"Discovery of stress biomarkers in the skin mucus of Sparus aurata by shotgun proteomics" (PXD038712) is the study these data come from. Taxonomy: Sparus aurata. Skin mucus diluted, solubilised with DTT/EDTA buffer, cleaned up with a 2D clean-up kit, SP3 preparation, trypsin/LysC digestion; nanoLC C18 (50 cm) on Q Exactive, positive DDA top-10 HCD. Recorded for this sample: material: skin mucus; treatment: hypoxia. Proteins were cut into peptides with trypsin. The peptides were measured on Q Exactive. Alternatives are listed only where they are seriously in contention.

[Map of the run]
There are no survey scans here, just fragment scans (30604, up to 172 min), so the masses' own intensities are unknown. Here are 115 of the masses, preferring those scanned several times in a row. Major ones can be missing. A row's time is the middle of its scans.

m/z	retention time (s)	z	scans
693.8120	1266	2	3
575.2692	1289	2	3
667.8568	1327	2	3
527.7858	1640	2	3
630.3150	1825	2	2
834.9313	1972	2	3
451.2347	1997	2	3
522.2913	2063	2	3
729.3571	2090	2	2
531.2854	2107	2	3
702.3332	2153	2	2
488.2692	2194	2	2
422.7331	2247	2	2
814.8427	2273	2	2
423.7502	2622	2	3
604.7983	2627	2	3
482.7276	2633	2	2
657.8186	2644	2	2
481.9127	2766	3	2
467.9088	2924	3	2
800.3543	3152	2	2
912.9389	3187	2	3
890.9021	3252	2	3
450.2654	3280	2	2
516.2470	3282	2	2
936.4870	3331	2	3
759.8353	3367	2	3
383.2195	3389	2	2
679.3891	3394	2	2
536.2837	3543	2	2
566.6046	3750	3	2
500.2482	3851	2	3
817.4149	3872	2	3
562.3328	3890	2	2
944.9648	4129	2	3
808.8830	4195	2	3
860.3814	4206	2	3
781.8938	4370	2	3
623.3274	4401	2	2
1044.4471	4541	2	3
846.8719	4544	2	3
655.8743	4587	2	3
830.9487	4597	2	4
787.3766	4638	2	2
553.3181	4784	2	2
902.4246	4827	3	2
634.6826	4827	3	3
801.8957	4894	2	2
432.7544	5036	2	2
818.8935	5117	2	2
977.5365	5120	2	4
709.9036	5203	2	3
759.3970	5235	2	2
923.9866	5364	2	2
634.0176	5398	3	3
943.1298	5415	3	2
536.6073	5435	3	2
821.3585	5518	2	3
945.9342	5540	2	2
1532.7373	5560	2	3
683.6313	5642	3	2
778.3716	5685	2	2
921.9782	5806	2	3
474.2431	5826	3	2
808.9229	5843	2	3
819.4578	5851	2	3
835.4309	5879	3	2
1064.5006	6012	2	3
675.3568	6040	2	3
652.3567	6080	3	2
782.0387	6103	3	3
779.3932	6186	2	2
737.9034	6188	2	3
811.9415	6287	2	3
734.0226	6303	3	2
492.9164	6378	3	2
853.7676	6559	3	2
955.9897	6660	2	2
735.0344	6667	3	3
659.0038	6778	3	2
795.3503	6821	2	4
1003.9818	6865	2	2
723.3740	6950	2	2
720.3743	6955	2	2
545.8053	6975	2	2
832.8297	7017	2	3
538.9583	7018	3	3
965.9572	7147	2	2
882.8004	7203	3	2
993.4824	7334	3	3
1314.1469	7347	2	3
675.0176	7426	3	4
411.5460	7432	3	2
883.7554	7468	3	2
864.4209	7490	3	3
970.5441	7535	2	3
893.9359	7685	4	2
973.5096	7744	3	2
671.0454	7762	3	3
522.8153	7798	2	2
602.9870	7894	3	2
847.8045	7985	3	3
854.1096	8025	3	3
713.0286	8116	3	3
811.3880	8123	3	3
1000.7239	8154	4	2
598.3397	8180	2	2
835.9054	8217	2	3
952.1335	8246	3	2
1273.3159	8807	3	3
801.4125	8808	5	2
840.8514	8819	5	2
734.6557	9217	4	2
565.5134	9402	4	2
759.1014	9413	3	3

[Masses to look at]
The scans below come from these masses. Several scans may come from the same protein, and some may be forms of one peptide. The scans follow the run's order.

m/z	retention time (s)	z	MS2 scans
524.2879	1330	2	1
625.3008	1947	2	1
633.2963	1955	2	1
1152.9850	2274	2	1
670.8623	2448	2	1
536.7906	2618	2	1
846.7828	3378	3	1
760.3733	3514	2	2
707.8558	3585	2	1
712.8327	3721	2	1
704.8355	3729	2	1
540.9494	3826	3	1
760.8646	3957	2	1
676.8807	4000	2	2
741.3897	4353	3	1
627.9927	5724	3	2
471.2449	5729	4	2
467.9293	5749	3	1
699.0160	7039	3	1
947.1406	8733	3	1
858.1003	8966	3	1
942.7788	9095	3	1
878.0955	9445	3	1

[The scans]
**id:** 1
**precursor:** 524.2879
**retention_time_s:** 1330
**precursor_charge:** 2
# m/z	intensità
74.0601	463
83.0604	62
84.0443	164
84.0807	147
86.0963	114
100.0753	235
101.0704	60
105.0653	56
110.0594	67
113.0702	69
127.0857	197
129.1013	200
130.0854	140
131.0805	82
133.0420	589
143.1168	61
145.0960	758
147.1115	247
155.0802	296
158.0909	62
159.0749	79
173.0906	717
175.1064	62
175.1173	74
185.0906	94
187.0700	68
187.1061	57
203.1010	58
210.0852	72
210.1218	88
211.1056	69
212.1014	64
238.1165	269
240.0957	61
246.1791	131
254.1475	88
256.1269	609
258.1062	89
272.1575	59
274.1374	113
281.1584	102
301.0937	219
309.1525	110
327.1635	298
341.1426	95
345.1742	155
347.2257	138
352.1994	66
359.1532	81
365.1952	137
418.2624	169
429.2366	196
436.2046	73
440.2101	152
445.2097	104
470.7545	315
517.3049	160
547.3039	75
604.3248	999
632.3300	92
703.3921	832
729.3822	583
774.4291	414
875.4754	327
What it could be: {"ATTAVGEATVK": 0.99}
Fragment ions: 604.3248 -> y(6) | 703.3921 -> y(7) | 145.0960 -> a(2) | 173.0906 -> b(2) | 256.1269 -> b(3)-H2O | 74.0601 -> immonium T | 774.4291 -> y(8) | 875.4754 -> y(9) | 327.1635 -> b(4)-H2O | 155.0802 -> b(2)-H2O | 147.1115 -> y(1) | 129.1013 -> y(1)-H2O | 429.2366 -> y(9)-H2O^2+ | 418.2624 -> y(4) | 84.0443 -> immonium E-H2O | 345.1742 -> b(4) | 84.0807 -> immonium K-NH3 | 130.0854 -> y(1)-NH3 | 347.2257 -> y(3) | 246.1791 -> y(2) | 274.1374 -> b(3) | 185.0906 -> int TT-H2O | 258.1062 -> int GEA | 254.1475 -> int TAV-H2O | 359.1532 -> int GEAT | 159.0749 -> int GE-CO | 547.3039 -> y(5) | 187.0700 -> int GE | 352.1994 -> y(7)^2+ | 175.1064 -> int TT-CO | 240.0957 -> int GEA-H2O | 272.1575 -> int TAV | 203.1010 -> int TT

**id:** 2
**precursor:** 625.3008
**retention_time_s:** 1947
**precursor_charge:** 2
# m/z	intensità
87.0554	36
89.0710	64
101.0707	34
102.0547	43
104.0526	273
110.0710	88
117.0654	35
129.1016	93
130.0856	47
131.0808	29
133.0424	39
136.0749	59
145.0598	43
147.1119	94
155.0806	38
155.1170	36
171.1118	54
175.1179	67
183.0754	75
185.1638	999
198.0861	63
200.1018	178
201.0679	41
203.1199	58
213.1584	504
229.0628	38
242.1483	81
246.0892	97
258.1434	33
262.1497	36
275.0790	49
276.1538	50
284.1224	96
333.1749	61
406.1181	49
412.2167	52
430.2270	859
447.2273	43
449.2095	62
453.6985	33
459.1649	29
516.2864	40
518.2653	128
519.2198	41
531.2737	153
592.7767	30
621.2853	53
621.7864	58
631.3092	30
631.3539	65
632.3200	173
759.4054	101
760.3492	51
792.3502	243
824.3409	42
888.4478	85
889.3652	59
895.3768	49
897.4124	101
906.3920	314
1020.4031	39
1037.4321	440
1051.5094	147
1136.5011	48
What it could be: {"LVMNC(+57.02)TTPGEK": 0.99}
Fragment ions: 185.1638 -> a(2) | 430.2270 -> y(4) | 213.1584 -> b(2) | 1037.4321 -> y(9) | 906.3920 -> y(8) | 104.0526 -> immonium M | 792.3502 -> y(7) | 632.3200 -> y(6) | 531.2737 -> y(5) | 246.0892 -> int MN | 284.1224 -> int PGE | 147.1119 -> y(1) | 129.1016 -> y(1)-H2O | 333.1749 -> y(3) | 889.3652 -> y(8)-NH3 | 412.2167 -> y(4)-H2O | 276.1538 -> y(2) | 275.0790 -> int NC(+57.02) | 406.1181 -> int MNC(+57.02) | 1136.5011 -> y(10) | 130.0856 -> y(1)-NH3 | 102.0547 -> immonium E | 519.2198 -> y(9)^2+ | 133.0424 -> immonium C(cam) | 1020.4031 -> y(9)-NH3 | 155.0806 -> int PG | 87.0554 -> immonium N | 258.1434 -> y(2)-H2O | 453.6985 -> y(8)^2+
Probable second peptide in the scan: GSASDNVC(+57.02)AIHEDAAQAR, charge 3, m/z 624.61; its peaks: 145.0598 -> b(2) | 175.1179 -> y(1) | 516.2864 -> y(5) | 631.3092 -> y(6) | 760.3492 -> y(7) | 897.4124 -> y(8)

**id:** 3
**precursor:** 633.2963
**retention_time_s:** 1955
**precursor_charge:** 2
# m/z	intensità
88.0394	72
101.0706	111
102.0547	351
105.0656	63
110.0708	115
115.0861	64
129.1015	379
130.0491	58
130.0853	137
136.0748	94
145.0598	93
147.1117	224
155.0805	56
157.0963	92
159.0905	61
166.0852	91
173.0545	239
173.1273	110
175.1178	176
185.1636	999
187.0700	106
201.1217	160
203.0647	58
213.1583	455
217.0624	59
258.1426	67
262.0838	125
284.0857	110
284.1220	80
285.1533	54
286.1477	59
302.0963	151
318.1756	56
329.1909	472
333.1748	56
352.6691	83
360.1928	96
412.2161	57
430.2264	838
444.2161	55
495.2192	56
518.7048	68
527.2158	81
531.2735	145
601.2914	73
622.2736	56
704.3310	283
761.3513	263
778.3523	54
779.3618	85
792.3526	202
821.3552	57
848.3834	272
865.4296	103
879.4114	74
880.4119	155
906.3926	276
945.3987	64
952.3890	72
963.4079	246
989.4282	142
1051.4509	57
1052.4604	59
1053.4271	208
Compared with scan 2, the neutral mass is about 15.99 Da heavier. Shared peaks include scan 2's b(2), y(1), y(3), y(4), y(5), y(7) and y(8). Moved by the same mass, divided by the ion's charge: scan 2's y(9) to 1053.4271, y(9)^2+ to 527.2158.
What it could be: {"LVM(+15.99)NC(+57.02)TTPGEK": 0.99}
Fragment ions: 185.1636 -> a(2) | 430.2264 -> y(4) | 213.1583 -> b(2) | 129.1015 -> y(1)-H2O | 102.0547 -> immonium E | 906.3926 -> y(8) | 147.1117 -> y(1) | 1053.4271 -> y(9) | 792.3526 -> y(7) | 531.2735 -> y(5) | 989.4282 -> y(9)-CH4SO | 130.0853 -> y(1)-NH3 | 360.1928 -> b(3) | 527.2158 -> y(9)^2+ | 284.1220 -> int PGE | 601.2914 -> prec-CH4SO^2+ | 518.7048 -> y(9)-NH3^2+ | 258.1426 -> y(2)-H2O | 412.2161 -> y(4)-H2O | 333.1748 -> y(3) | 495.2192 -> y(9)-CH4SO^2+

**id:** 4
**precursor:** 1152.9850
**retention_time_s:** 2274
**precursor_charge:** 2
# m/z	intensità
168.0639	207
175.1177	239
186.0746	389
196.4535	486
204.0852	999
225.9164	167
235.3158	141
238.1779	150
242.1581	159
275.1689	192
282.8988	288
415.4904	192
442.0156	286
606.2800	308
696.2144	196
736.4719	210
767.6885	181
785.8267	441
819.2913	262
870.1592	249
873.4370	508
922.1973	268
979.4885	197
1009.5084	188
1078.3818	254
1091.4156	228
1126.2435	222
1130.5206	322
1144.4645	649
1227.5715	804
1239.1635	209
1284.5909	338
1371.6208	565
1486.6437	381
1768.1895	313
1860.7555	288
What it could be: {"DSDKEDEDSGPPC(+57.02)GPISTNER": 0.90}
Fragment ions: 1227.5715 -> y(11) | 1144.4645 -> prec-NH3^2+ | 1371.6208 -> y(13) | 873.4370 -> y(8) | 1486.6437 -> y(14) | 1284.5909 -> y(12) | 1130.5206 -> y(10) | 606.2800 -> y(5) | 819.2913 -> b(7) | 1078.3818 -> b(10) | 175.1177 -> y(1)

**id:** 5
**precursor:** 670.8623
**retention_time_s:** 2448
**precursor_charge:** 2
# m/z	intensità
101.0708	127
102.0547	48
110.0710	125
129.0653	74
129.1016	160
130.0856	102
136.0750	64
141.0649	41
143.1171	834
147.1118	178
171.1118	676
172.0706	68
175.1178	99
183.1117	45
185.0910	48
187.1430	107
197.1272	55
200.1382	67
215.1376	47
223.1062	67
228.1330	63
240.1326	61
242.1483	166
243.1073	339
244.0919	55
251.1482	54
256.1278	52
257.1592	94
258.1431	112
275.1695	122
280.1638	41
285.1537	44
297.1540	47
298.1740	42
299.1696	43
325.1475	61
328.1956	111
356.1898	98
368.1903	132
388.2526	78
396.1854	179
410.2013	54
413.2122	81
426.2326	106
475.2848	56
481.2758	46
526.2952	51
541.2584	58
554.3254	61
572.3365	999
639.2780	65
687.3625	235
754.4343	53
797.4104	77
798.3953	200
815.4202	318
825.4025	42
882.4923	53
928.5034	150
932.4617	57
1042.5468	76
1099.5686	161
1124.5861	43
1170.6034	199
What it could be: {"AVAGNIQDPSLQK": 0.99}
Fragment ions: 572.3365 -> y(5) | 143.1171 -> a(2) | 171.1118 -> b(2) | 243.1073 -> int AGN | 815.4202 -> y(7) | 687.3625 -> y(6) | 798.3953 -> y(7)-NH3 | 1170.6034 -> y(11) | 396.1854 -> b(5)-NH3 | 147.1118 -> y(1) | 242.1483 -> b(3) | 1099.5686 -> y(10) | 129.1016 -> y(1)-H2O | 928.5034 -> y(8) | 101.0708 -> immonium Q | 275.1695 -> y(2) | 258.1431 -> y(2)-NH3 | 426.2326 -> int PSLQ | 130.0856 -> y(1)-NH3 | 356.1898 -> int NIQ | 257.1592 -> y(2)-H2O | 413.2122 -> b(5) | 388.2526 -> y(3) | 797.4104 -> y(7)-H2O | 1042.5468 -> y(9) | 129.0653 -> int AG | 172.0706 -> int GN | 200.1382 -> int NI-CO | 228.1330 -> int NI | 554.3254 -> y(5)-H2O | 475.2848 -> y(4) | 244.0919 -> int QD | 526.2952 -> b(6) | 185.0910 -> int PS | 285.1537 -> int GNI | 299.1696 -> b(4) | 298.1740 -> int PSL | 280.1638 -> int PSL-H2O

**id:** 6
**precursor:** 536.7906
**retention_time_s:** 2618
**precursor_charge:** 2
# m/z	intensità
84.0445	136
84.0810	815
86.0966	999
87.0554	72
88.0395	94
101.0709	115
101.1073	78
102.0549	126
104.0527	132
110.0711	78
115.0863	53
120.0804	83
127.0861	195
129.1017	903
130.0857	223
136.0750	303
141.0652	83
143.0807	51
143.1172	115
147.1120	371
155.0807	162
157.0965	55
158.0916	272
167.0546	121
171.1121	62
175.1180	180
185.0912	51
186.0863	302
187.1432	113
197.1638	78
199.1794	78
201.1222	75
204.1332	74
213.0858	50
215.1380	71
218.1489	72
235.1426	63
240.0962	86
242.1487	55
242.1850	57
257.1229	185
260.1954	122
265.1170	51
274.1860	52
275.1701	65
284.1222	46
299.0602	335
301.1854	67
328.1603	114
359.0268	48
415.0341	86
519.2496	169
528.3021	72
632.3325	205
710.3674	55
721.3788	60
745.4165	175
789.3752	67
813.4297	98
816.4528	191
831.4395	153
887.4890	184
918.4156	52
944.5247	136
What it could be: {"NAAALLSQER": 0.99}
Fragment ions: 86.0966 -> immonium L/I | 186.0863 -> b(2) | 158.0916 -> a(2) | 632.3325 -> y(5) | 816.4528 -> y(7) | 257.1229 -> b(3) | 887.4890 -> y(8) | 175.1180 -> y(1) | 745.4165 -> y(6) | 519.2496 -> y(4) | 84.0445 -> immonium E-H2O | 102.0549 -> immonium E | 101.0709 -> immonium Q | 328.1603 -> b(4) | 240.0962 -> b(3)-NH3 | 87.0554 -> a(1)
Probable second peptide in the scan: GPEMDIEGPK, charge 2, m/z 536.75; its peaks: 147.1120 -> y(1) | 155.0807 -> b(2) | 284.1222 -> b(3) | 301.1854 -> y(3) | 789.3752 -> y(7) | 918.4156 -> y(8)

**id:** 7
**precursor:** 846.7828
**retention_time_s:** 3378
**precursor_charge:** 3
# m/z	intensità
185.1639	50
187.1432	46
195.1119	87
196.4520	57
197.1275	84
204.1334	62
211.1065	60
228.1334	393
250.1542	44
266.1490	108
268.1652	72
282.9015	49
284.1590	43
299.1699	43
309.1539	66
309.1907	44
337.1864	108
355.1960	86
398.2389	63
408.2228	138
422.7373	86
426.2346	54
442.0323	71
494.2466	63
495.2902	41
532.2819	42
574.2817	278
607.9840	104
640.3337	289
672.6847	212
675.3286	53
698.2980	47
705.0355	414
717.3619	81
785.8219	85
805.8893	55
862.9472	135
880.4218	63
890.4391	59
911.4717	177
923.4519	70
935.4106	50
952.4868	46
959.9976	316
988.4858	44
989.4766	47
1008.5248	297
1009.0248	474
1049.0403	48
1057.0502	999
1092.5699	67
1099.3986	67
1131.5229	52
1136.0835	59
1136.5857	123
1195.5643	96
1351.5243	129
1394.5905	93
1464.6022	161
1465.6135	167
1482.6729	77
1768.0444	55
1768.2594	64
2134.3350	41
What it could be: {"APVSAPPPPPPSRPGMSAPPPPPPSR": 0.90}
Fragment ions: 1057.0502 -> y(21)^2+ | 1009.0248 -> y(20)^2+ iso1 | 959.9976 -> y(19)^2+ | 1008.5248 -> y(20)^2+ | 911.4717 -> y(18)^2+ | 408.2228 -> b(5)-H2O | 862.9472 -> y(17)^2+ | 1136.5857 -> y(23)^2+ iso1 | 266.1490 -> int APP | 337.1864 -> b(4)-H2O | 355.1960 -> b(4) | 422.7373 -> y(8)^2+ | 268.1652 -> b(3) | 1092.5699 -> y(22)^2+ | 398.2389 -> a(5) | 1136.0835 -> y(23)^2+ | 426.2346 -> b(5) | 250.1542 -> b(3)-H2O | 284.1590 -> int PVS

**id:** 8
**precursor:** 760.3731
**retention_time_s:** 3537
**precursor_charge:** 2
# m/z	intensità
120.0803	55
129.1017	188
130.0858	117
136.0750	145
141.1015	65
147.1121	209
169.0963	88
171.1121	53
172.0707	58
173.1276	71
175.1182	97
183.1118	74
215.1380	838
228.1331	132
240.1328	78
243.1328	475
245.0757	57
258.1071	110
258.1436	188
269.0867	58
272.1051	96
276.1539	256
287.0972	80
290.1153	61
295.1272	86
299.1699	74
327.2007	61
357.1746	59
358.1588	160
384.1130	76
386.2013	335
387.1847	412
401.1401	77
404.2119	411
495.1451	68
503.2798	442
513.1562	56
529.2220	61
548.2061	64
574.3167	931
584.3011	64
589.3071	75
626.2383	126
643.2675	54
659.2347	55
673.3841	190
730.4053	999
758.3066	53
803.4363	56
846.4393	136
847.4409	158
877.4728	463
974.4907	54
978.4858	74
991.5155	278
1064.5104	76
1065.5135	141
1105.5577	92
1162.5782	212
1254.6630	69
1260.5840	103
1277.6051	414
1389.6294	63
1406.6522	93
What it could be: {"IEDGNNFGVAVQEK": 0.99}
Fragment ions: 730.4053 -> y(7) | 574.3167 -> y(5) | 215.1380 -> a(2) | 243.1328 -> b(2) | 877.4728 -> y(8) | 503.2798 -> y(4) | 1277.6051 -> y(12) | 387.1847 -> y(3)-NH3 | 404.2119 -> y(3) | 386.2013 -> y(3)-H2O | 991.5155 -> y(9) | 276.1539 -> y(2) | 1162.5782 -> y(11) | 147.1121 -> y(1) | 673.3841 -> y(6) | 258.1436 -> y(2)-H2O | 129.1017 -> y(1)-H2O | 358.1588 -> b(3) | 228.1331 -> int VQ | 626.2383 -> b(6)-NH3 | 130.0858 -> y(1)-NH3 | 258.1071 -> int QE | 1260.5840 -> y(12)-NH3 | 1406.6522 -> y(13) | 1105.5577 -> y(10) | 287.0972 -> int DGN | 401.1401 -> int DGNN | 299.1699 -> int AVQ | 1389.6294 -> y(13)-NH3 | 327.2007 -> int GVAV | 529.2220 -> b(5) | 357.1746 -> int VQE | 172.0707 -> int GN | 245.0757 -> int ED | 120.0803 -> immonium F | 643.2675 -> b(6) | 974.4907 -> y(9)-NH3 | 171.1121 -> int VA

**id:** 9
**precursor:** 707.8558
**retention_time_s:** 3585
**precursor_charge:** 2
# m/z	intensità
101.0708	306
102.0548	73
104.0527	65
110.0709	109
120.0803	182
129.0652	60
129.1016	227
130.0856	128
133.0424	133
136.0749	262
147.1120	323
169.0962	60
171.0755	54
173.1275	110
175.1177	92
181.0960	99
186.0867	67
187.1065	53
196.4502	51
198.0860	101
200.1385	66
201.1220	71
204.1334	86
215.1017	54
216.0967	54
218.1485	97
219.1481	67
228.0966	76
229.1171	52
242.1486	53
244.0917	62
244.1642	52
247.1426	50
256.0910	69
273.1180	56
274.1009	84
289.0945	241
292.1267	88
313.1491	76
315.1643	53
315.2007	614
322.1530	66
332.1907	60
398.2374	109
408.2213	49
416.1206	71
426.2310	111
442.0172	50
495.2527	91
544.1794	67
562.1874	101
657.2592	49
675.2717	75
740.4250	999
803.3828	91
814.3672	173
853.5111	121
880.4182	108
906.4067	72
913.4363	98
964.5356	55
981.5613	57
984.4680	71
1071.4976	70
What it could be: {"DGTC(+57.02)QIPSAGLPAK": 0.99}
Fragment ions: 740.4250 -> y(8) | 315.2007 -> y(3) | 147.1120 -> y(1) | 101.0708 -> immonium Q | 129.1016 -> y(1)-H2O | 133.0424 -> immonium C(cam) | 130.0856 -> y(1)-NH3 | 853.5111 -> y(9) | 426.2310 -> int QIPS | 562.1874 -> b(5) | 198.0860 -> int SAG-H2O | 218.1485 -> y(2) | 274.1009 -> b(3) | 313.1491 -> int PSAG | 675.2717 -> b(6) | 416.1206 -> b(4)-H2O | 201.1220 -> y(2)-NH3 | 256.0910 -> b(3)-H2O | 544.1794 -> b(5)-H2O | 200.1385 -> y(2)-H2O | 981.5613 -> y(10) | 964.5356 -> y(10)-NH3 | 216.0967 -> int SAG | 242.1486 -> int AGL | 657.2592 -> b(6)-H2O

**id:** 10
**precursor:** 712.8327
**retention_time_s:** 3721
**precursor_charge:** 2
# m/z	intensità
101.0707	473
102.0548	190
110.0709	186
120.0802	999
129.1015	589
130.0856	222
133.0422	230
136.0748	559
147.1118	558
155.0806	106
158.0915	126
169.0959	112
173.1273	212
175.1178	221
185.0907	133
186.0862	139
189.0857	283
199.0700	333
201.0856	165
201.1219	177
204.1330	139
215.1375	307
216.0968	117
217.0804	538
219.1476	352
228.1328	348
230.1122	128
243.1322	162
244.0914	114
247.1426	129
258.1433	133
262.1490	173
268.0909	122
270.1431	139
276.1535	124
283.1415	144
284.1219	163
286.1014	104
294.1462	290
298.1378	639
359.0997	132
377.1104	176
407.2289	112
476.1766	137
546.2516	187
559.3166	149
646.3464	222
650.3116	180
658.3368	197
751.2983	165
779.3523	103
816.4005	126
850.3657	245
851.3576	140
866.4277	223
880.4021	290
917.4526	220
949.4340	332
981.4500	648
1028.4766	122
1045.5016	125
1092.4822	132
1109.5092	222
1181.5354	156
What it could be: {"DTVQTTEDQIM(+15.99)K": 0.99}
Fragment ions: 981.4500 -> y(8) | 298.1378 -> b(3)-H2O | 129.1015 -> y(1)-H2O | 147.1118 -> y(1) | 217.0804 -> b(2) | 101.0707 -> immonium Q | 199.0700 -> b(2)-H2O | 880.4021 -> y(7) | 294.1462 -> y(2) | 189.0857 -> a(2) | 130.0856 -> y(1)-NH3 | 1109.5092 -> y(9) | 917.4526 -> y(8)-CH4SO | 102.0548 -> immonium E | 546.2516 -> y(9)-H2O^2+ | 650.3116 -> y(5) | 1092.4822 -> y(9)-NH3 | 816.4005 -> y(7)-CH4SO | 407.2289 -> y(3) | 779.3523 -> y(6)

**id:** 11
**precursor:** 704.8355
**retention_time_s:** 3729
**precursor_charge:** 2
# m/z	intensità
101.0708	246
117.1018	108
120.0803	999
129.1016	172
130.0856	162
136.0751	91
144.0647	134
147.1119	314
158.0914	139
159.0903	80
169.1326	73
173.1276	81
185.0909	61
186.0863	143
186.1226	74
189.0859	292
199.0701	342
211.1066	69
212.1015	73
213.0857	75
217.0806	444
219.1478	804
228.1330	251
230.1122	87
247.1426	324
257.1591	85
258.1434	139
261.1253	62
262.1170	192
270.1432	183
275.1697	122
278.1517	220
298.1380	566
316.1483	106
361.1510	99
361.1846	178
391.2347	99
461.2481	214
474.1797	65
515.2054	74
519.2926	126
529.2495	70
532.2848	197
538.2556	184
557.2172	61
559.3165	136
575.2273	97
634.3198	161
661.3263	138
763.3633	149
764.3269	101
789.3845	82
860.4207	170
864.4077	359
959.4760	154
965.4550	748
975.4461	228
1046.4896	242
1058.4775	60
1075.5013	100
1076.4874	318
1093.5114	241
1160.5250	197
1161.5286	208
Compared with scan 10, the neutral mass is about 15.99 Da lighter. Shared peaks include that scan's b(2) and y(1). Shifted by that mass: that scan's y(2) to 278.1517, y(3) to 391.2347, y(5) to 634.3198, y(6) to 763.3633, y(7) to 864.4077.
What it could be: {"DTVQTTEDQIMK": 0.99}
Fragment ions: 965.4550 -> y(8) | 298.1380 -> b(3)-H2O | 217.0806 -> b(2) | 864.4077 -> y(7) | 199.0701 -> b(2)-H2O | 1076.4874 -> y(9)-NH3 | 147.1119 -> y(1) | 189.0859 -> a(2) | 101.0708 -> immonium Q | 1093.5114 -> y(9) | 278.1517 -> y(2) | 538.2556 -> y(9)-H2O^2+ | 129.1016 -> y(1)-H2O | 130.0856 -> y(1)-NH3 | 634.3198 -> y(5) | 763.3633 -> y(6) | 519.2926 -> y(4) | 316.1483 -> b(3) | 1075.5013 -> y(9)-H2O | 391.2347 -> y(3) | 474.1797 -> int TEDQ | 261.1253 -> y(2)-NH3

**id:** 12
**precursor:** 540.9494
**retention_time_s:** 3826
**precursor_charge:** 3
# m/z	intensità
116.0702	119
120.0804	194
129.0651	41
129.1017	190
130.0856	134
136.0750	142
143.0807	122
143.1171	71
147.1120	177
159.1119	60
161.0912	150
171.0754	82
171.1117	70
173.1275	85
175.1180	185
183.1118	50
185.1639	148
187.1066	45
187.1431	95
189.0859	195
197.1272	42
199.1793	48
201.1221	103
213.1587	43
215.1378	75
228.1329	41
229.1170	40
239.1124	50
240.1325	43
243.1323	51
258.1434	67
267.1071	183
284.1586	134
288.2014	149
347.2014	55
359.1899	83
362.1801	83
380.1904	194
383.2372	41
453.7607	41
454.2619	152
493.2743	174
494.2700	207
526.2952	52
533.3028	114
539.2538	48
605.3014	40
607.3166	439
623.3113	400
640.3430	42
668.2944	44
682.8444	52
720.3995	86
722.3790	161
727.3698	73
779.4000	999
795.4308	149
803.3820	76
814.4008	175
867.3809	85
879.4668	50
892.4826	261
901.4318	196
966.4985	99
What it could be: {"HELLNLSSSNHLEK": 0.99}
Fragment ions: 607.3166 -> b(5) | 623.3113 -> y(5)-NH3 | 901.4318 -> y(8) | 380.1904 -> b(3) | 129.1017 -> y(1)-H2O | 267.1071 -> b(2) | 147.1120 -> y(1) | 814.4008 -> y(7) | 493.2743 -> b(4) | 130.0856 -> y(1)-NH3 | 720.3995 -> b(6) | 362.1801 -> b(3)-H2O | 727.3698 -> y(6) | 258.1434 -> y(2)-H2O | 526.2952 -> y(4) | 239.1124 -> a(2) | 640.3430 -> y(5)

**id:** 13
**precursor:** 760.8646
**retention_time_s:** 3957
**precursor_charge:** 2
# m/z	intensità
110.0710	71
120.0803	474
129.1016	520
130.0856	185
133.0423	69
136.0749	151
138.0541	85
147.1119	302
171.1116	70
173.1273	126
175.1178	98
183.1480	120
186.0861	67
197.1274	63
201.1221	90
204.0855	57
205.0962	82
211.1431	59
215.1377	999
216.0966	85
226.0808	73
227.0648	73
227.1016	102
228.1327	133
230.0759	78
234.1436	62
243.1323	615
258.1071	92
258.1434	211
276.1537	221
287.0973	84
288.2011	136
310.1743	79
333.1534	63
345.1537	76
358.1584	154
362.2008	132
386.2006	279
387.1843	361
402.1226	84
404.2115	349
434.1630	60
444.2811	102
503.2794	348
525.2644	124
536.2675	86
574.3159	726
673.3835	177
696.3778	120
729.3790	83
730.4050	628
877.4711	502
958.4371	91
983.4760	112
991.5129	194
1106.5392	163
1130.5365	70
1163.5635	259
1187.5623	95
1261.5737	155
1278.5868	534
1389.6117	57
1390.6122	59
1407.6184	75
Compared with scan 8, this peptide measures about 0.98 Da heavier. The peaks in common include that scan's y(2), y(3), y(4), y(5), y(6), y(7), y(8) and y(9). Moved by the same mass: scan 8's y(10) to 1106.5392, y(11) to 1163.5635, y(12) to 1278.5868, y(13) to 1407.6184.
What it could be: {"IEDGN(+0.98)NFGVAVQEK": 0.95}
Fragment ions: 215.1377 -> a(2) | 574.3159 -> y(5) | 730.4050 -> y(7) | 243.1323 -> b(2) | 1278.5868 -> y(12) | 129.1016 -> y(1)-H2O | 877.4711 -> y(8) | 120.0803 -> immonium F | 387.1843 -> y(3)-NH3 | 404.2115 -> y(3) | 503.2794 -> y(4) | 147.1119 -> y(1) | 386.2006 -> y(3)-H2O | 1163.5635 -> y(11) | 276.1537 -> y(2) | 258.1434 -> y(2)-H2O | 991.5129 -> y(9) | 130.0856 -> y(1)-NH3 | 673.3835 -> y(6) | 1106.5392 -> y(10) | 358.1584 -> b(3) | 228.1327 -> int VQ | 258.1071 -> int QE | 402.1226 -> int DGN(+0.98)N | 287.0973 -> int GN(+0.98)N | 205.0962 -> int FG | 230.0759 -> int N(+0.98)N | 1407.6184 -> y(13) | 171.1116 -> int VA | 434.1630 -> int GN(+0.98)NF | 1390.6122 -> y(13)-NH3 | 1389.6117 -> y(13)-H2O

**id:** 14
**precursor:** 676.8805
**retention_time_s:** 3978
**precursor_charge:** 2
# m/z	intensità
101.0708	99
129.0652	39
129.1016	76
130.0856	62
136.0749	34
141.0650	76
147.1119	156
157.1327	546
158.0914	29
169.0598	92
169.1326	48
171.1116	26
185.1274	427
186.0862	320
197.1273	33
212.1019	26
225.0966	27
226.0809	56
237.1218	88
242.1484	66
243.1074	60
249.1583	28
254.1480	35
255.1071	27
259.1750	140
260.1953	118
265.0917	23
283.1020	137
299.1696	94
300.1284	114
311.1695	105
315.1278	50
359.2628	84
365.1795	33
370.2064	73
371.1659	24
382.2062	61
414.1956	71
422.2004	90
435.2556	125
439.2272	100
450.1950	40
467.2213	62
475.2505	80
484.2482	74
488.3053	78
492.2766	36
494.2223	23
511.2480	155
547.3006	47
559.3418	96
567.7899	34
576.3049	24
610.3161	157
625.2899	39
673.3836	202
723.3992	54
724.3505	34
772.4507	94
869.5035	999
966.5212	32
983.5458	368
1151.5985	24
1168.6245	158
What it could be: {"ALGQNPVNAEVLK": 0.70, "ALGQNPVNAEVIK": 0.30}
Fragment ions, taking the likeliest candidate: 869.5035 -> y(8) | 157.1327 -> a(2) | 185.1274 -> b(2) | 983.5458 -> y(9) | 186.0862 -> int GQ | 673.3836 -> y(6) | 1168.6245 -> y(11) | 610.3161 -> int PVNAEV | 147.1119 -> y(1) | 511.2480 -> int PVNAE | 435.2556 -> y(8)^2+ | 260.1953 -> y(2) | 300.1284 -> int GQN | 311.1695 -> int NPV | 439.2272 -> int QNPV | 101.0708 -> immonium Q | 559.3418 -> y(5) | 772.4507 -> y(7) | 299.1696 -> int LGQ | 359.2628 -> y(3) | 488.3053 -> y(4) | 129.1016 -> y(1)-H2O | 484.2482 -> b(5) | 370.2064 -> b(4) | 414.1956 -> int VNAE | 242.1484 -> b(3) | 467.2213 -> b(5)-NH3 | 130.0856 -> y(1)-NH3 | 382.2062 -> int PVNA | 243.1074 -> int QN | 315.1278 -> int NAE | 169.1326 -> int PV-CO | 547.3006 -> y(10)-H2O^2+ | 492.2766 -> y(9)^2+ | 197.1273 -> int PV | 966.5212 -> y(9)-NH3 | 158.0914 -> int GQ-CO | 212.1019 -> int NP | 171.1116 -> int LG | 576.3049 -> y(11)-NH3^2+ | 1151.5985 -> y(11)-NH3

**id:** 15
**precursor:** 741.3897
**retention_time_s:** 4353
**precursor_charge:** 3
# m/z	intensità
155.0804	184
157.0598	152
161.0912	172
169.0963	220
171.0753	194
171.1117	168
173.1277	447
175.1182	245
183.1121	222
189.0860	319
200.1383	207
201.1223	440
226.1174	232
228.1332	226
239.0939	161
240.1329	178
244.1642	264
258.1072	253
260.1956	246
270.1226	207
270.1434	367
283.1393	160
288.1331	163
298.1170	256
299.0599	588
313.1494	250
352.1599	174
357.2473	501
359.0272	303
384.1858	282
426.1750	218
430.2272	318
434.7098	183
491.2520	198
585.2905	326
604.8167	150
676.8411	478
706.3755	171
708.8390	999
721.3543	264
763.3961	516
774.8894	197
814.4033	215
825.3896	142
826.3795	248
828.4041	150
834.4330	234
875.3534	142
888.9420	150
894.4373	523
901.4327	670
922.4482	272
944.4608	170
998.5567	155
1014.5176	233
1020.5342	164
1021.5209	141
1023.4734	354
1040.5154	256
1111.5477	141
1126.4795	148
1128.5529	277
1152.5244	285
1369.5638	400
What it could be: {"STVADKHELLNLSSSNHLEK": 0.90}
Fragment ions: 901.4327 -> y(8) | 270.1434 -> b(3)-H2O | 585.2905 -> b(6)-NH3 | 189.0860 -> b(2) | 1128.5529 -> y(10) | 721.3543 -> b(7)-H2O | 1014.5176 -> y(9) | 426.1750 -> int SSNH | 814.4033 -> y(7) | 491.2520 -> b(9)^2+ | 171.0753 -> b(2)-H2O | 434.7098 -> b(8)^2+ | 161.0912 -> a(2) | 604.8167 -> b(11)^2+

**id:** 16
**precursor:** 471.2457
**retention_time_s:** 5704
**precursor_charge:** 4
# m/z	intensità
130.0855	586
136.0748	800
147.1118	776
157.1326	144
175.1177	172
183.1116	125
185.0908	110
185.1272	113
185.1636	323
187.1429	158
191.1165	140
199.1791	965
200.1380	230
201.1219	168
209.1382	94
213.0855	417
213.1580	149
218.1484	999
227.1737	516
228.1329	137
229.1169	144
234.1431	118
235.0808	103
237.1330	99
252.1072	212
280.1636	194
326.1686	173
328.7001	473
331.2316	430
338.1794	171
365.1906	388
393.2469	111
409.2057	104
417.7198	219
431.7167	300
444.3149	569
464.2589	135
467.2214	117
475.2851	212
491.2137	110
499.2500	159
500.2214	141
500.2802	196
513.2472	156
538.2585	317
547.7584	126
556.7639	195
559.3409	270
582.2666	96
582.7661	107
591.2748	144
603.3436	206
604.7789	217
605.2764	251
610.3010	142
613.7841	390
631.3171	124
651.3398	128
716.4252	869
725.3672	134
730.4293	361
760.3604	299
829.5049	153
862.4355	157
What it could be: {"INHVFNHYSNPDLLAK": 0.99}
Fragment ions: 218.1484 -> y(2) | 199.1791 -> int LL-CO | 136.0748 -> immonium Y | 147.1118 -> y(1) | 130.0855 -> y(1)-NH3 | 444.3149 -> y(4) | 227.1737 -> int LL | 328.7001 -> y(6)^2+ | 331.2316 -> y(3) | 213.0855 -> int PD | 613.7841 -> b(10)^2+ | 365.1906 -> b(3) | 431.7167 -> b(7)^2+ | 559.3409 -> y(5) | 605.2764 -> b(10)-NH3^2+ | 200.1380 -> a(2) | 604.7789 -> b(10)-H2O^2+ | 252.1072 -> int NH | 556.7639 -> b(9)^2+ | 326.1686 -> int PDL | 201.1219 -> y(2)-NH3 | 513.2472 -> b(8)^2+ | 229.1169 -> int DL | 157.1326 -> int LA-CO | 228.1329 -> b(2) | 464.2589 -> b(4) | 725.3672 -> b(6) | 547.7584 -> b(9)-H2O^2+ | 185.1272 -> int LA | 185.0908 -> int PD-CO | 237.1330 -> int HV | 209.1382 -> int HV-CO

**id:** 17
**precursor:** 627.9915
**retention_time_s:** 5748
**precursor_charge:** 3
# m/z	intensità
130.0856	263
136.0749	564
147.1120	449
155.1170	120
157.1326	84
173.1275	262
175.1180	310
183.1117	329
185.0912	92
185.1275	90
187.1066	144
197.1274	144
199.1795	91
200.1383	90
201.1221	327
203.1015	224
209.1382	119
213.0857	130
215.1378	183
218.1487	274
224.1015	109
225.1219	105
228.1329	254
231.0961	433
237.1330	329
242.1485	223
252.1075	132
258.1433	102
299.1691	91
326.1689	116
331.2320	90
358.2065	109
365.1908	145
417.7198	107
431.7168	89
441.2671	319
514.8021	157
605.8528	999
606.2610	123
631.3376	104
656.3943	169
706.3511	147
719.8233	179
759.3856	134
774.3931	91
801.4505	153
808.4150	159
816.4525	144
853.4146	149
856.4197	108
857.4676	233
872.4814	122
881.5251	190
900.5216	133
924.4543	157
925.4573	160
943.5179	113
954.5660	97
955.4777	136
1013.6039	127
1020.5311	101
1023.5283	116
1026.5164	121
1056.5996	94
The same neutral mass as scan 16, at another charge. Shared peaks include that scan's b(2), b(3), b(7)^2+, y(1), y(2) and y(3).
What it could be: {"INHVFNHYSNPDLLAK": 0.99}
Fragment ions: 136.0749 -> immonium Y | 147.1120 -> y(1) | 201.1221 -> y(2)-NH3 | 218.1487 -> y(2) | 130.0856 -> y(1)-NH3 | 228.1329 -> b(2) | 857.4676 -> y(8) | 719.8233 -> b(12)^2+ | 656.3943 -> y(6) | 365.1908 -> b(3) | 759.3856 -> y(13)^2+ | 326.1689 -> int PDL | 1020.5311 -> y(9) | 200.1383 -> a(2) | 331.2320 -> y(3) | 431.7168 -> b(7)^2+

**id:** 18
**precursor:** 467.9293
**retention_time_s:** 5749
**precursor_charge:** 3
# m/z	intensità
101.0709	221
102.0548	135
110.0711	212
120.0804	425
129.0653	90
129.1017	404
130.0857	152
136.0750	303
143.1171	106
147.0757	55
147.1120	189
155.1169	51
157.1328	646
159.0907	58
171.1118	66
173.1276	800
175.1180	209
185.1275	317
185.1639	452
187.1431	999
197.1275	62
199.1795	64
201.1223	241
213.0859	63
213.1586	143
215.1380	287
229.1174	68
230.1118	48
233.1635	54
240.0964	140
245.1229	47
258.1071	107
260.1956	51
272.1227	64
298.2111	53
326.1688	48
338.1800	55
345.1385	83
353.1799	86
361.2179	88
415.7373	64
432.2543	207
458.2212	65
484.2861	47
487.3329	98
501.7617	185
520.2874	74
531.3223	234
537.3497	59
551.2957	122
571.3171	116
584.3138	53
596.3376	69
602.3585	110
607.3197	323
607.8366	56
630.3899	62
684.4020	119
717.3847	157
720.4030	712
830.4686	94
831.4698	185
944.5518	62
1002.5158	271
What it could be: {"TVEQLFLSHVTK": 0.99}
Fragment ions: 173.1276 -> a(2) | 120.0804 -> immonium F | 129.1017 -> y(1)-H2O | 201.1223 -> b(2) | 101.0709 -> immonium Q | 110.0711 -> immonium H | 147.1120 -> y(1) | 130.0857 -> y(1)-NH3 | 102.0548 -> immonium E | 684.4020 -> y(6) | 458.2212 -> b(4) | 944.5518 -> y(8) | 338.1800 -> int LSH | 484.2861 -> y(4)
Probable second peptide in the scan: AILVGDLDDALRK, charge 3, m/z 466.94; its peaks: 185.1275 -> b(2) | 298.2111 -> b(3) | 487.3329 -> y(4) | 602.3585 -> y(5) | 717.3847 -> y(6) | 830.4686 -> y(7) | 1002.5158 -> y(9)

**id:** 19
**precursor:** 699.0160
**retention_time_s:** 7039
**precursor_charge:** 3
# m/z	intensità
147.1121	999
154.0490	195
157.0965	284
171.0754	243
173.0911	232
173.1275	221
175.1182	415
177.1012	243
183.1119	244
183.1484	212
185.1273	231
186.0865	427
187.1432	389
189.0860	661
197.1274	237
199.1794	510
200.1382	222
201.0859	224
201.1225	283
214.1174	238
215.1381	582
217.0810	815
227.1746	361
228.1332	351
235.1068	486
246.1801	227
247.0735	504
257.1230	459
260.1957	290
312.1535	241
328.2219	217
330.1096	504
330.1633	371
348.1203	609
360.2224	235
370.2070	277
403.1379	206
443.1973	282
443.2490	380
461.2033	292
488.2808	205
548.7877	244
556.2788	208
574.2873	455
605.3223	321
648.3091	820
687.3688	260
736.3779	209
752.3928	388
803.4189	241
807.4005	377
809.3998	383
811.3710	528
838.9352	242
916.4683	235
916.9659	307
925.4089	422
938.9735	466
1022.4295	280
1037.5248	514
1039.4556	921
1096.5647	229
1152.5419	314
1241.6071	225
What it could be: {"MDTLLIAGQINNYC(+57.02)QNVK": 0.99}
Fragment ions: 147.1121 -> y(1) | 1039.4556 -> y(8) | 648.3091 -> y(5) | 348.1203 -> b(3) | 811.3710 -> y(6) | 247.0735 -> b(2) | 330.1096 -> b(3)-H2O | 257.1230 -> int AGQ | 574.2873 -> b(5) | 925.4089 -> y(7) | 809.3998 -> y(14)-NH3^2+ | 443.2490 -> int DTLL | 330.1633 -> int DTL | 1152.5419 -> y(9) | 916.9659 -> y(16)-NH3^2+ iso1 | 461.2033 -> b(4) | 443.1973 -> b(4)-H2O | 1022.4295 -> y(8)-NH3 | 370.2070 -> int IAGQ | 687.3688 -> b(6) | 312.1535 -> int DTL-H2O | 916.4683 -> y(16)-NH3^2+ | 360.2224 -> y(3) | 246.1801 -> y(2) | 328.2219 -> int TLL | 556.2788 -> b(5)-H2O | 403.1379 -> int C(+57.02)QN | 488.2808 -> y(4)

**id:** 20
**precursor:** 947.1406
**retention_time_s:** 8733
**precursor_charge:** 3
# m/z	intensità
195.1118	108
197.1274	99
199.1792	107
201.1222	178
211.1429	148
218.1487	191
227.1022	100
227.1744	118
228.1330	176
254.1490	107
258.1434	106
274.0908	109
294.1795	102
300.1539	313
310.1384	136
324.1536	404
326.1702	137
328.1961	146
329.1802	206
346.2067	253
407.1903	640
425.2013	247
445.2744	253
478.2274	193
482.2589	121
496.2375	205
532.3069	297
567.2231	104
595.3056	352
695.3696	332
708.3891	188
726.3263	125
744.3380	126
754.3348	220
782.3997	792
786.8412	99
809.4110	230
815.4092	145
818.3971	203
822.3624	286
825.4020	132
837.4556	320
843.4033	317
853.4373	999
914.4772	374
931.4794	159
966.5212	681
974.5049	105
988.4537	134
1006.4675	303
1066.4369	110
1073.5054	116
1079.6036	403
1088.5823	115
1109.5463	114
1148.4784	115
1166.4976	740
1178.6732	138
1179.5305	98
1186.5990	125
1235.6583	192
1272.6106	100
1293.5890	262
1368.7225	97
What it could be: {"EGILSDEVYC(+57.02)PPETAVLLASYSVQAK": 0.99}
Fragment ions: 853.4373 -> y(8) | 782.3997 -> y(7) | 1166.4976 -> b(10) | 966.5212 -> y(9) | 324.1536 -> int PPE | 1079.6036 -> y(10) | 595.3056 -> int PPETAV | 695.3696 -> y(6) | 837.4556 -> y(16)^2+ | 843.4033 -> b(8) | 300.1539 -> b(3) | 1006.4675 -> b(9) | 532.3069 -> y(5) | 346.2067 -> y(3) | 445.2744 -> y(4) | 425.2013 -> int PPET | 329.1802 -> y(3)-NH3 | 496.2375 -> int PPETA | 478.2274 -> int YSVQ | 218.1487 -> y(2) | 201.1222 -> y(2)-NH3 | 228.1330 -> int VQ | 328.1961 -> y(3)-H2O | 815.4092 -> a(8) | 1178.6732 -> y(11) | 988.4537 -> b(9)-H2O | 825.4020 -> b(8)-H2O | 744.3380 -> b(7) | 726.3263 -> b(7)-H2O | 482.2589 -> b(5)-H2O | 227.1744 -> int IL | 1148.4784 -> b(10)-H2O | 195.1118 -> int PP | 199.1792 -> int IL-CO | 258.1434 -> y(5)-NH3^2+ | 227.1022 -> int PE

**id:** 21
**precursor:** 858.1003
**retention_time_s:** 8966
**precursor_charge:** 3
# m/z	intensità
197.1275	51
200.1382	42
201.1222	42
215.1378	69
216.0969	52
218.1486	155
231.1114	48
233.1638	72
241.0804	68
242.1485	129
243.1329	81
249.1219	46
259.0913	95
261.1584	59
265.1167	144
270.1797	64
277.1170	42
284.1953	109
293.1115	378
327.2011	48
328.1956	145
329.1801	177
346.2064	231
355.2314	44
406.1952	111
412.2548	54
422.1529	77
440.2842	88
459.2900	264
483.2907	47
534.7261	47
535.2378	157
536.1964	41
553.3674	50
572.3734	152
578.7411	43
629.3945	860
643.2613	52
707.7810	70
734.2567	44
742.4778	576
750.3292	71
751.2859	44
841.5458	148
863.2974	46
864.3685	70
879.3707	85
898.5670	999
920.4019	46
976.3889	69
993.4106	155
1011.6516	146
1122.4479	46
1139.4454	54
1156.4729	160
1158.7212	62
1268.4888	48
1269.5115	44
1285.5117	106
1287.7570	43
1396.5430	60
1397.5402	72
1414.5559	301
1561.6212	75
What it could be: {"YELESQENYEEFLGVIGLLQAK": 0.99}
Fragment ions: 898.5670 -> y(9) | 629.3945 -> y(6) | 742.4778 -> y(7) | 293.1115 -> b(2) | 1414.5559 -> b(11) | 459.2900 -> y(4) | 346.2064 -> y(3) | 329.1801 -> y(3)-NH3 | 1156.4729 -> b(9) | 535.2378 -> b(4) | 993.4106 -> b(8) | 218.1486 -> y(2) | 572.3734 -> y(5) | 841.5458 -> y(8) | 1011.6516 -> y(10) | 328.1956 -> y(3)-H2O | 265.1167 -> a(2) | 242.1485 -> int LQ | 406.1952 -> b(3) | 284.1953 -> int IGL | 1285.5117 -> b(10) | 259.0913 -> int EE | 879.3707 -> b(7) | 243.1329 -> int EL | 422.1529 -> int YEE | 1561.6212 -> b(12) | 233.1638 -> int FL-CO | 1397.5402 -> b(11)-NH3 | 750.3292 -> b(6) | 215.1378 -> int EL-CO | 976.3889 -> b(8)-NH3 | 241.0804 -> int EE-H2O | 270.1797 -> int LGV | 1158.7212 -> y(11) | 1396.5430 -> b(11)-H2O | 261.1584 -> int FL | 412.2548 -> int GLLQ | 1139.4454 -> b(9)-NH3 | 216.0969 -> int SQ | 1268.4888 -> b(10)-NH3 | 327.2011 -> int GVIG | 249.1219 -> int EF-CO | 355.2314 -> int LLQ | 1287.7570 -> y(12) | 200.1382 -> y(2)-H2O | 277.1170 -> int EF | 201.1222 -> y(2)-NH3 | 536.1964 -> int ENYE

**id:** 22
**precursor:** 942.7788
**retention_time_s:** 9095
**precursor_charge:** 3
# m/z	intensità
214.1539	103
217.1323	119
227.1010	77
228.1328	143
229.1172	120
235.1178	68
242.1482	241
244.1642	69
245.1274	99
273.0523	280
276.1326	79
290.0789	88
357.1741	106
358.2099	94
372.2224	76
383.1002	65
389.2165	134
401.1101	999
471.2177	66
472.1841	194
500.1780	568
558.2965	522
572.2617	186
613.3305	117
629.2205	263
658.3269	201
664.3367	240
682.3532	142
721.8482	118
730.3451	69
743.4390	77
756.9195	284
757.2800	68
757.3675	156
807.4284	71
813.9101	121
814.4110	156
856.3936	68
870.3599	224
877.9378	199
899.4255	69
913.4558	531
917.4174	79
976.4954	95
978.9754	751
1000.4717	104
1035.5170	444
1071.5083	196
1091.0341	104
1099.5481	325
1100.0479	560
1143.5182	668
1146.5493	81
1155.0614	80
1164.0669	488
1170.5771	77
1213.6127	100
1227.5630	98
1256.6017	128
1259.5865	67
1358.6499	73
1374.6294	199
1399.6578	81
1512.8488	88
What it could be: {"C(+39.99)EQVEQLMAQLADLAARGEGDSPQAR": 0.75}
Fragment ions: 401.1101 -> b(3) | 978.9754 -> y(19)^2+ | 500.1780 -> b(4) | 1100.0479 -> y(21)^2+ iso1 | 913.4558 -> y(18)^2+ | 558.2965 -> y(5) | 1164.0669 -> y(22)^2+ | 1035.5170 -> y(20)^2+ | 1099.5481 -> y(21)^2+ | 273.0523 -> b(2) | 629.2205 -> b(5) | 242.1482 -> int QL | 664.3367 -> y(13)^2+ | 870.3599 -> b(7) | 877.9378 -> y(17)^2+ | 472.1841 -> a(4) | 757.3675 -> y(15)^2+ | 814.4110 -> y(16)^2+ iso1 | 228.1328 -> int QV | 813.9101 -> y(16)^2+ | 229.1172 -> int VE | 721.8482 -> y(14)^2+ | 357.1741 -> int EQV | 1091.0341 -> y(21)-NH3^2+ | 214.1539 -> int QL-CO | 1213.6127 -> y(23)^2+ | 1155.0614 -> y(22)-H2O^2+ | 730.3451 -> y(7) | 757.2800 -> b(6) | 383.1002 -> b(3)-H2O

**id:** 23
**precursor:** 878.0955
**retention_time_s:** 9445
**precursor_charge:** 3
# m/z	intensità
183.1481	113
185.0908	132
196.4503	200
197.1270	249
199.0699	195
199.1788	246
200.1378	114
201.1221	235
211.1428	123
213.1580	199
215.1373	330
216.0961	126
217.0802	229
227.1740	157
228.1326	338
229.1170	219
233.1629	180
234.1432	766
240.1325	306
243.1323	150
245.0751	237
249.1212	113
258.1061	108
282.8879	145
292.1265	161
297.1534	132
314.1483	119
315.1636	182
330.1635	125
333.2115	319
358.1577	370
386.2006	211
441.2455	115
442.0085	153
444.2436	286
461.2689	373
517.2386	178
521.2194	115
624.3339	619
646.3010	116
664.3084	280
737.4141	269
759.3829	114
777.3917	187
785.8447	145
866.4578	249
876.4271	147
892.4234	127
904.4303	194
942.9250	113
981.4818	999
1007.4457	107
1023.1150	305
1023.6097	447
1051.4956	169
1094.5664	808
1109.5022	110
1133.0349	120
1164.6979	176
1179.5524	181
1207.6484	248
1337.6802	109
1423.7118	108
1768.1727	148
What it could be: {"ASVQMFIDDTTSEILDELYQVSK": 0.99}
Fragment ions: 981.4818 -> y(8) | 1094.5664 -> y(9) | 234.1432 -> y(2) | 624.3339 -> y(5) | 461.2689 -> y(4) | 358.1577 -> int LDE | 228.1326 -> int VQ | 215.1373 -> int EI-CO | 333.2115 -> y(3) | 240.1325 -> b(3)-H2O | 444.2436 -> y(4)-NH3 | 664.3084 -> b(6) | 737.4141 -> y(6) | 866.4578 -> y(7) | 1207.6484 -> y(10) | 199.1788 -> int IL-CO | 245.0751 -> int DE | 201.1221 -> int ID-CO | 217.0802 -> int DT | 229.1170 -> int ID | 386.2006 -> b(4) | 199.0699 -> int DT-H2O | 777.3917 -> b(7) | 315.1636 -> int SVQ | 1179.5524 -> y(20)-NH3^2+ | 517.2386 -> b(5) | 292.1265 -> int YQ | 227.1740 -> int IL | 243.1323 -> int EI | 297.1534 -> int SVQ-H2O | 892.4234 -> b(8) | 330.1635 -> int SEI | 646.3010 -> b(6)-H2O | 521.2194 -> int DELY | 759.3829 -> b(7)-H2O | 200.1378 -> int VQ-CO | 1423.7118 -> y(12) | 1007.4457 -> b(9)

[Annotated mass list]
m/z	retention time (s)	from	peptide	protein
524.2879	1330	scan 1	ATTAVGEATVK	Beta/gamma crystallin 'Greek key' domain-containing protein (A0A671WJC7)
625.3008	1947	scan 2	LVMNC(+57.02)TTPGEK	FABP6
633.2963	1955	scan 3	LVM(+15.99)NC(+57.02)TTPGEK	FABP6
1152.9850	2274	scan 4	DSDKEDEDSGPPC(+57.02)GPISTNER	PSME1
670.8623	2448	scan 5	AVAGNIQDPSLQK	VCL
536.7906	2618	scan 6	NAAALLSQER	GOLGA2
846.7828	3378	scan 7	APVSAPPPPPPSRPGMSAPPPPPPSR	WASL
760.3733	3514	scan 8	IEDGNNFGVAVQEK	PSME1
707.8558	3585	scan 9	DGTC(+57.02)QIPSAGLPAK	Interleukin enhancer binding factor 3a (A0A671XQJ5)
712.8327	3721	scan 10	DTVQTTEDQIM(+15.99)K	VCL
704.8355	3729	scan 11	DTVQTTEDQIMK	VCL
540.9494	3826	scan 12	HELLNLSSSNHLEK	EIF3H
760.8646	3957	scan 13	IEDGN(+0.98)NFGVAVQEK	PSME1
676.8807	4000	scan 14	ALGQNPVNAEVLK (I or L uncertain)	EF-hand domain-containing protein (A0A671X1Q3)
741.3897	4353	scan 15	STVADKHELLNLSSSNHLEK	EIF3H
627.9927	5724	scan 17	INHVFNHYSNPDLLAK	TNFAIP8L2
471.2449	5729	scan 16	INHVFNHYSNPDLLAK	TNFAIP8L2
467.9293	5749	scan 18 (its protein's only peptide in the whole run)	TVEQLFLSHVTK	HEXD (rests on one peptide)
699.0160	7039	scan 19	MDTLLIAGQINNYC(+57.02)QNVK	EIF3H
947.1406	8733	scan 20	EGILSDEVYC(+57.02)PPETAVLLASYSVQAK	EZR
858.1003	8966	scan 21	YELESQENYEEFLGVIGLLQAK	FABP6
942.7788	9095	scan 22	C(+39.99)EQVEQLMAQLADLAARGEGDSPQAR (uncertain)	VCL, if the peptide is right
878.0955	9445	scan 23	ASVQMFIDDTTSEILDELYQVSK	TNFAIP8L2

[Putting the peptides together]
- Scans 2, 3 and 21: 2 peptides of Fatty acid binding protein 6 (FABP6, A0A671UIH7). These scans cover residues 7-28 and 104-114 of its 125 residues.
- Scans 4, 8 and 13: 2 peptides of Proteasome activator complex subunit 1 (PSME1, A0A671VJZ2). These scans cover residues 90-110 and 143-156 of its 250 residues.
- Scans 5, 10 and 11: 2 peptides of Vinculin (VCL, A0A671YIS2). These scans cover residues 60-71 and 803-815 of its 1066 residues. Scan 22 may belong here too.
- Scans 12, 15 and 19: 3 peptides of Eukaryotic translation initiation factor 3 subunit H (EIF3H, A0A671X900). These scans cover residues 212-231 and 304-321 of its 341 residues.
- Scans 16, 17 and 23: 2 peptides of Tumor necrosis factor, alpha-induced protein 8-like 2b (TNFAIP8L2, A0A671VGQ1). These scans cover residues 70-92 and 188-203 of its 231 residues.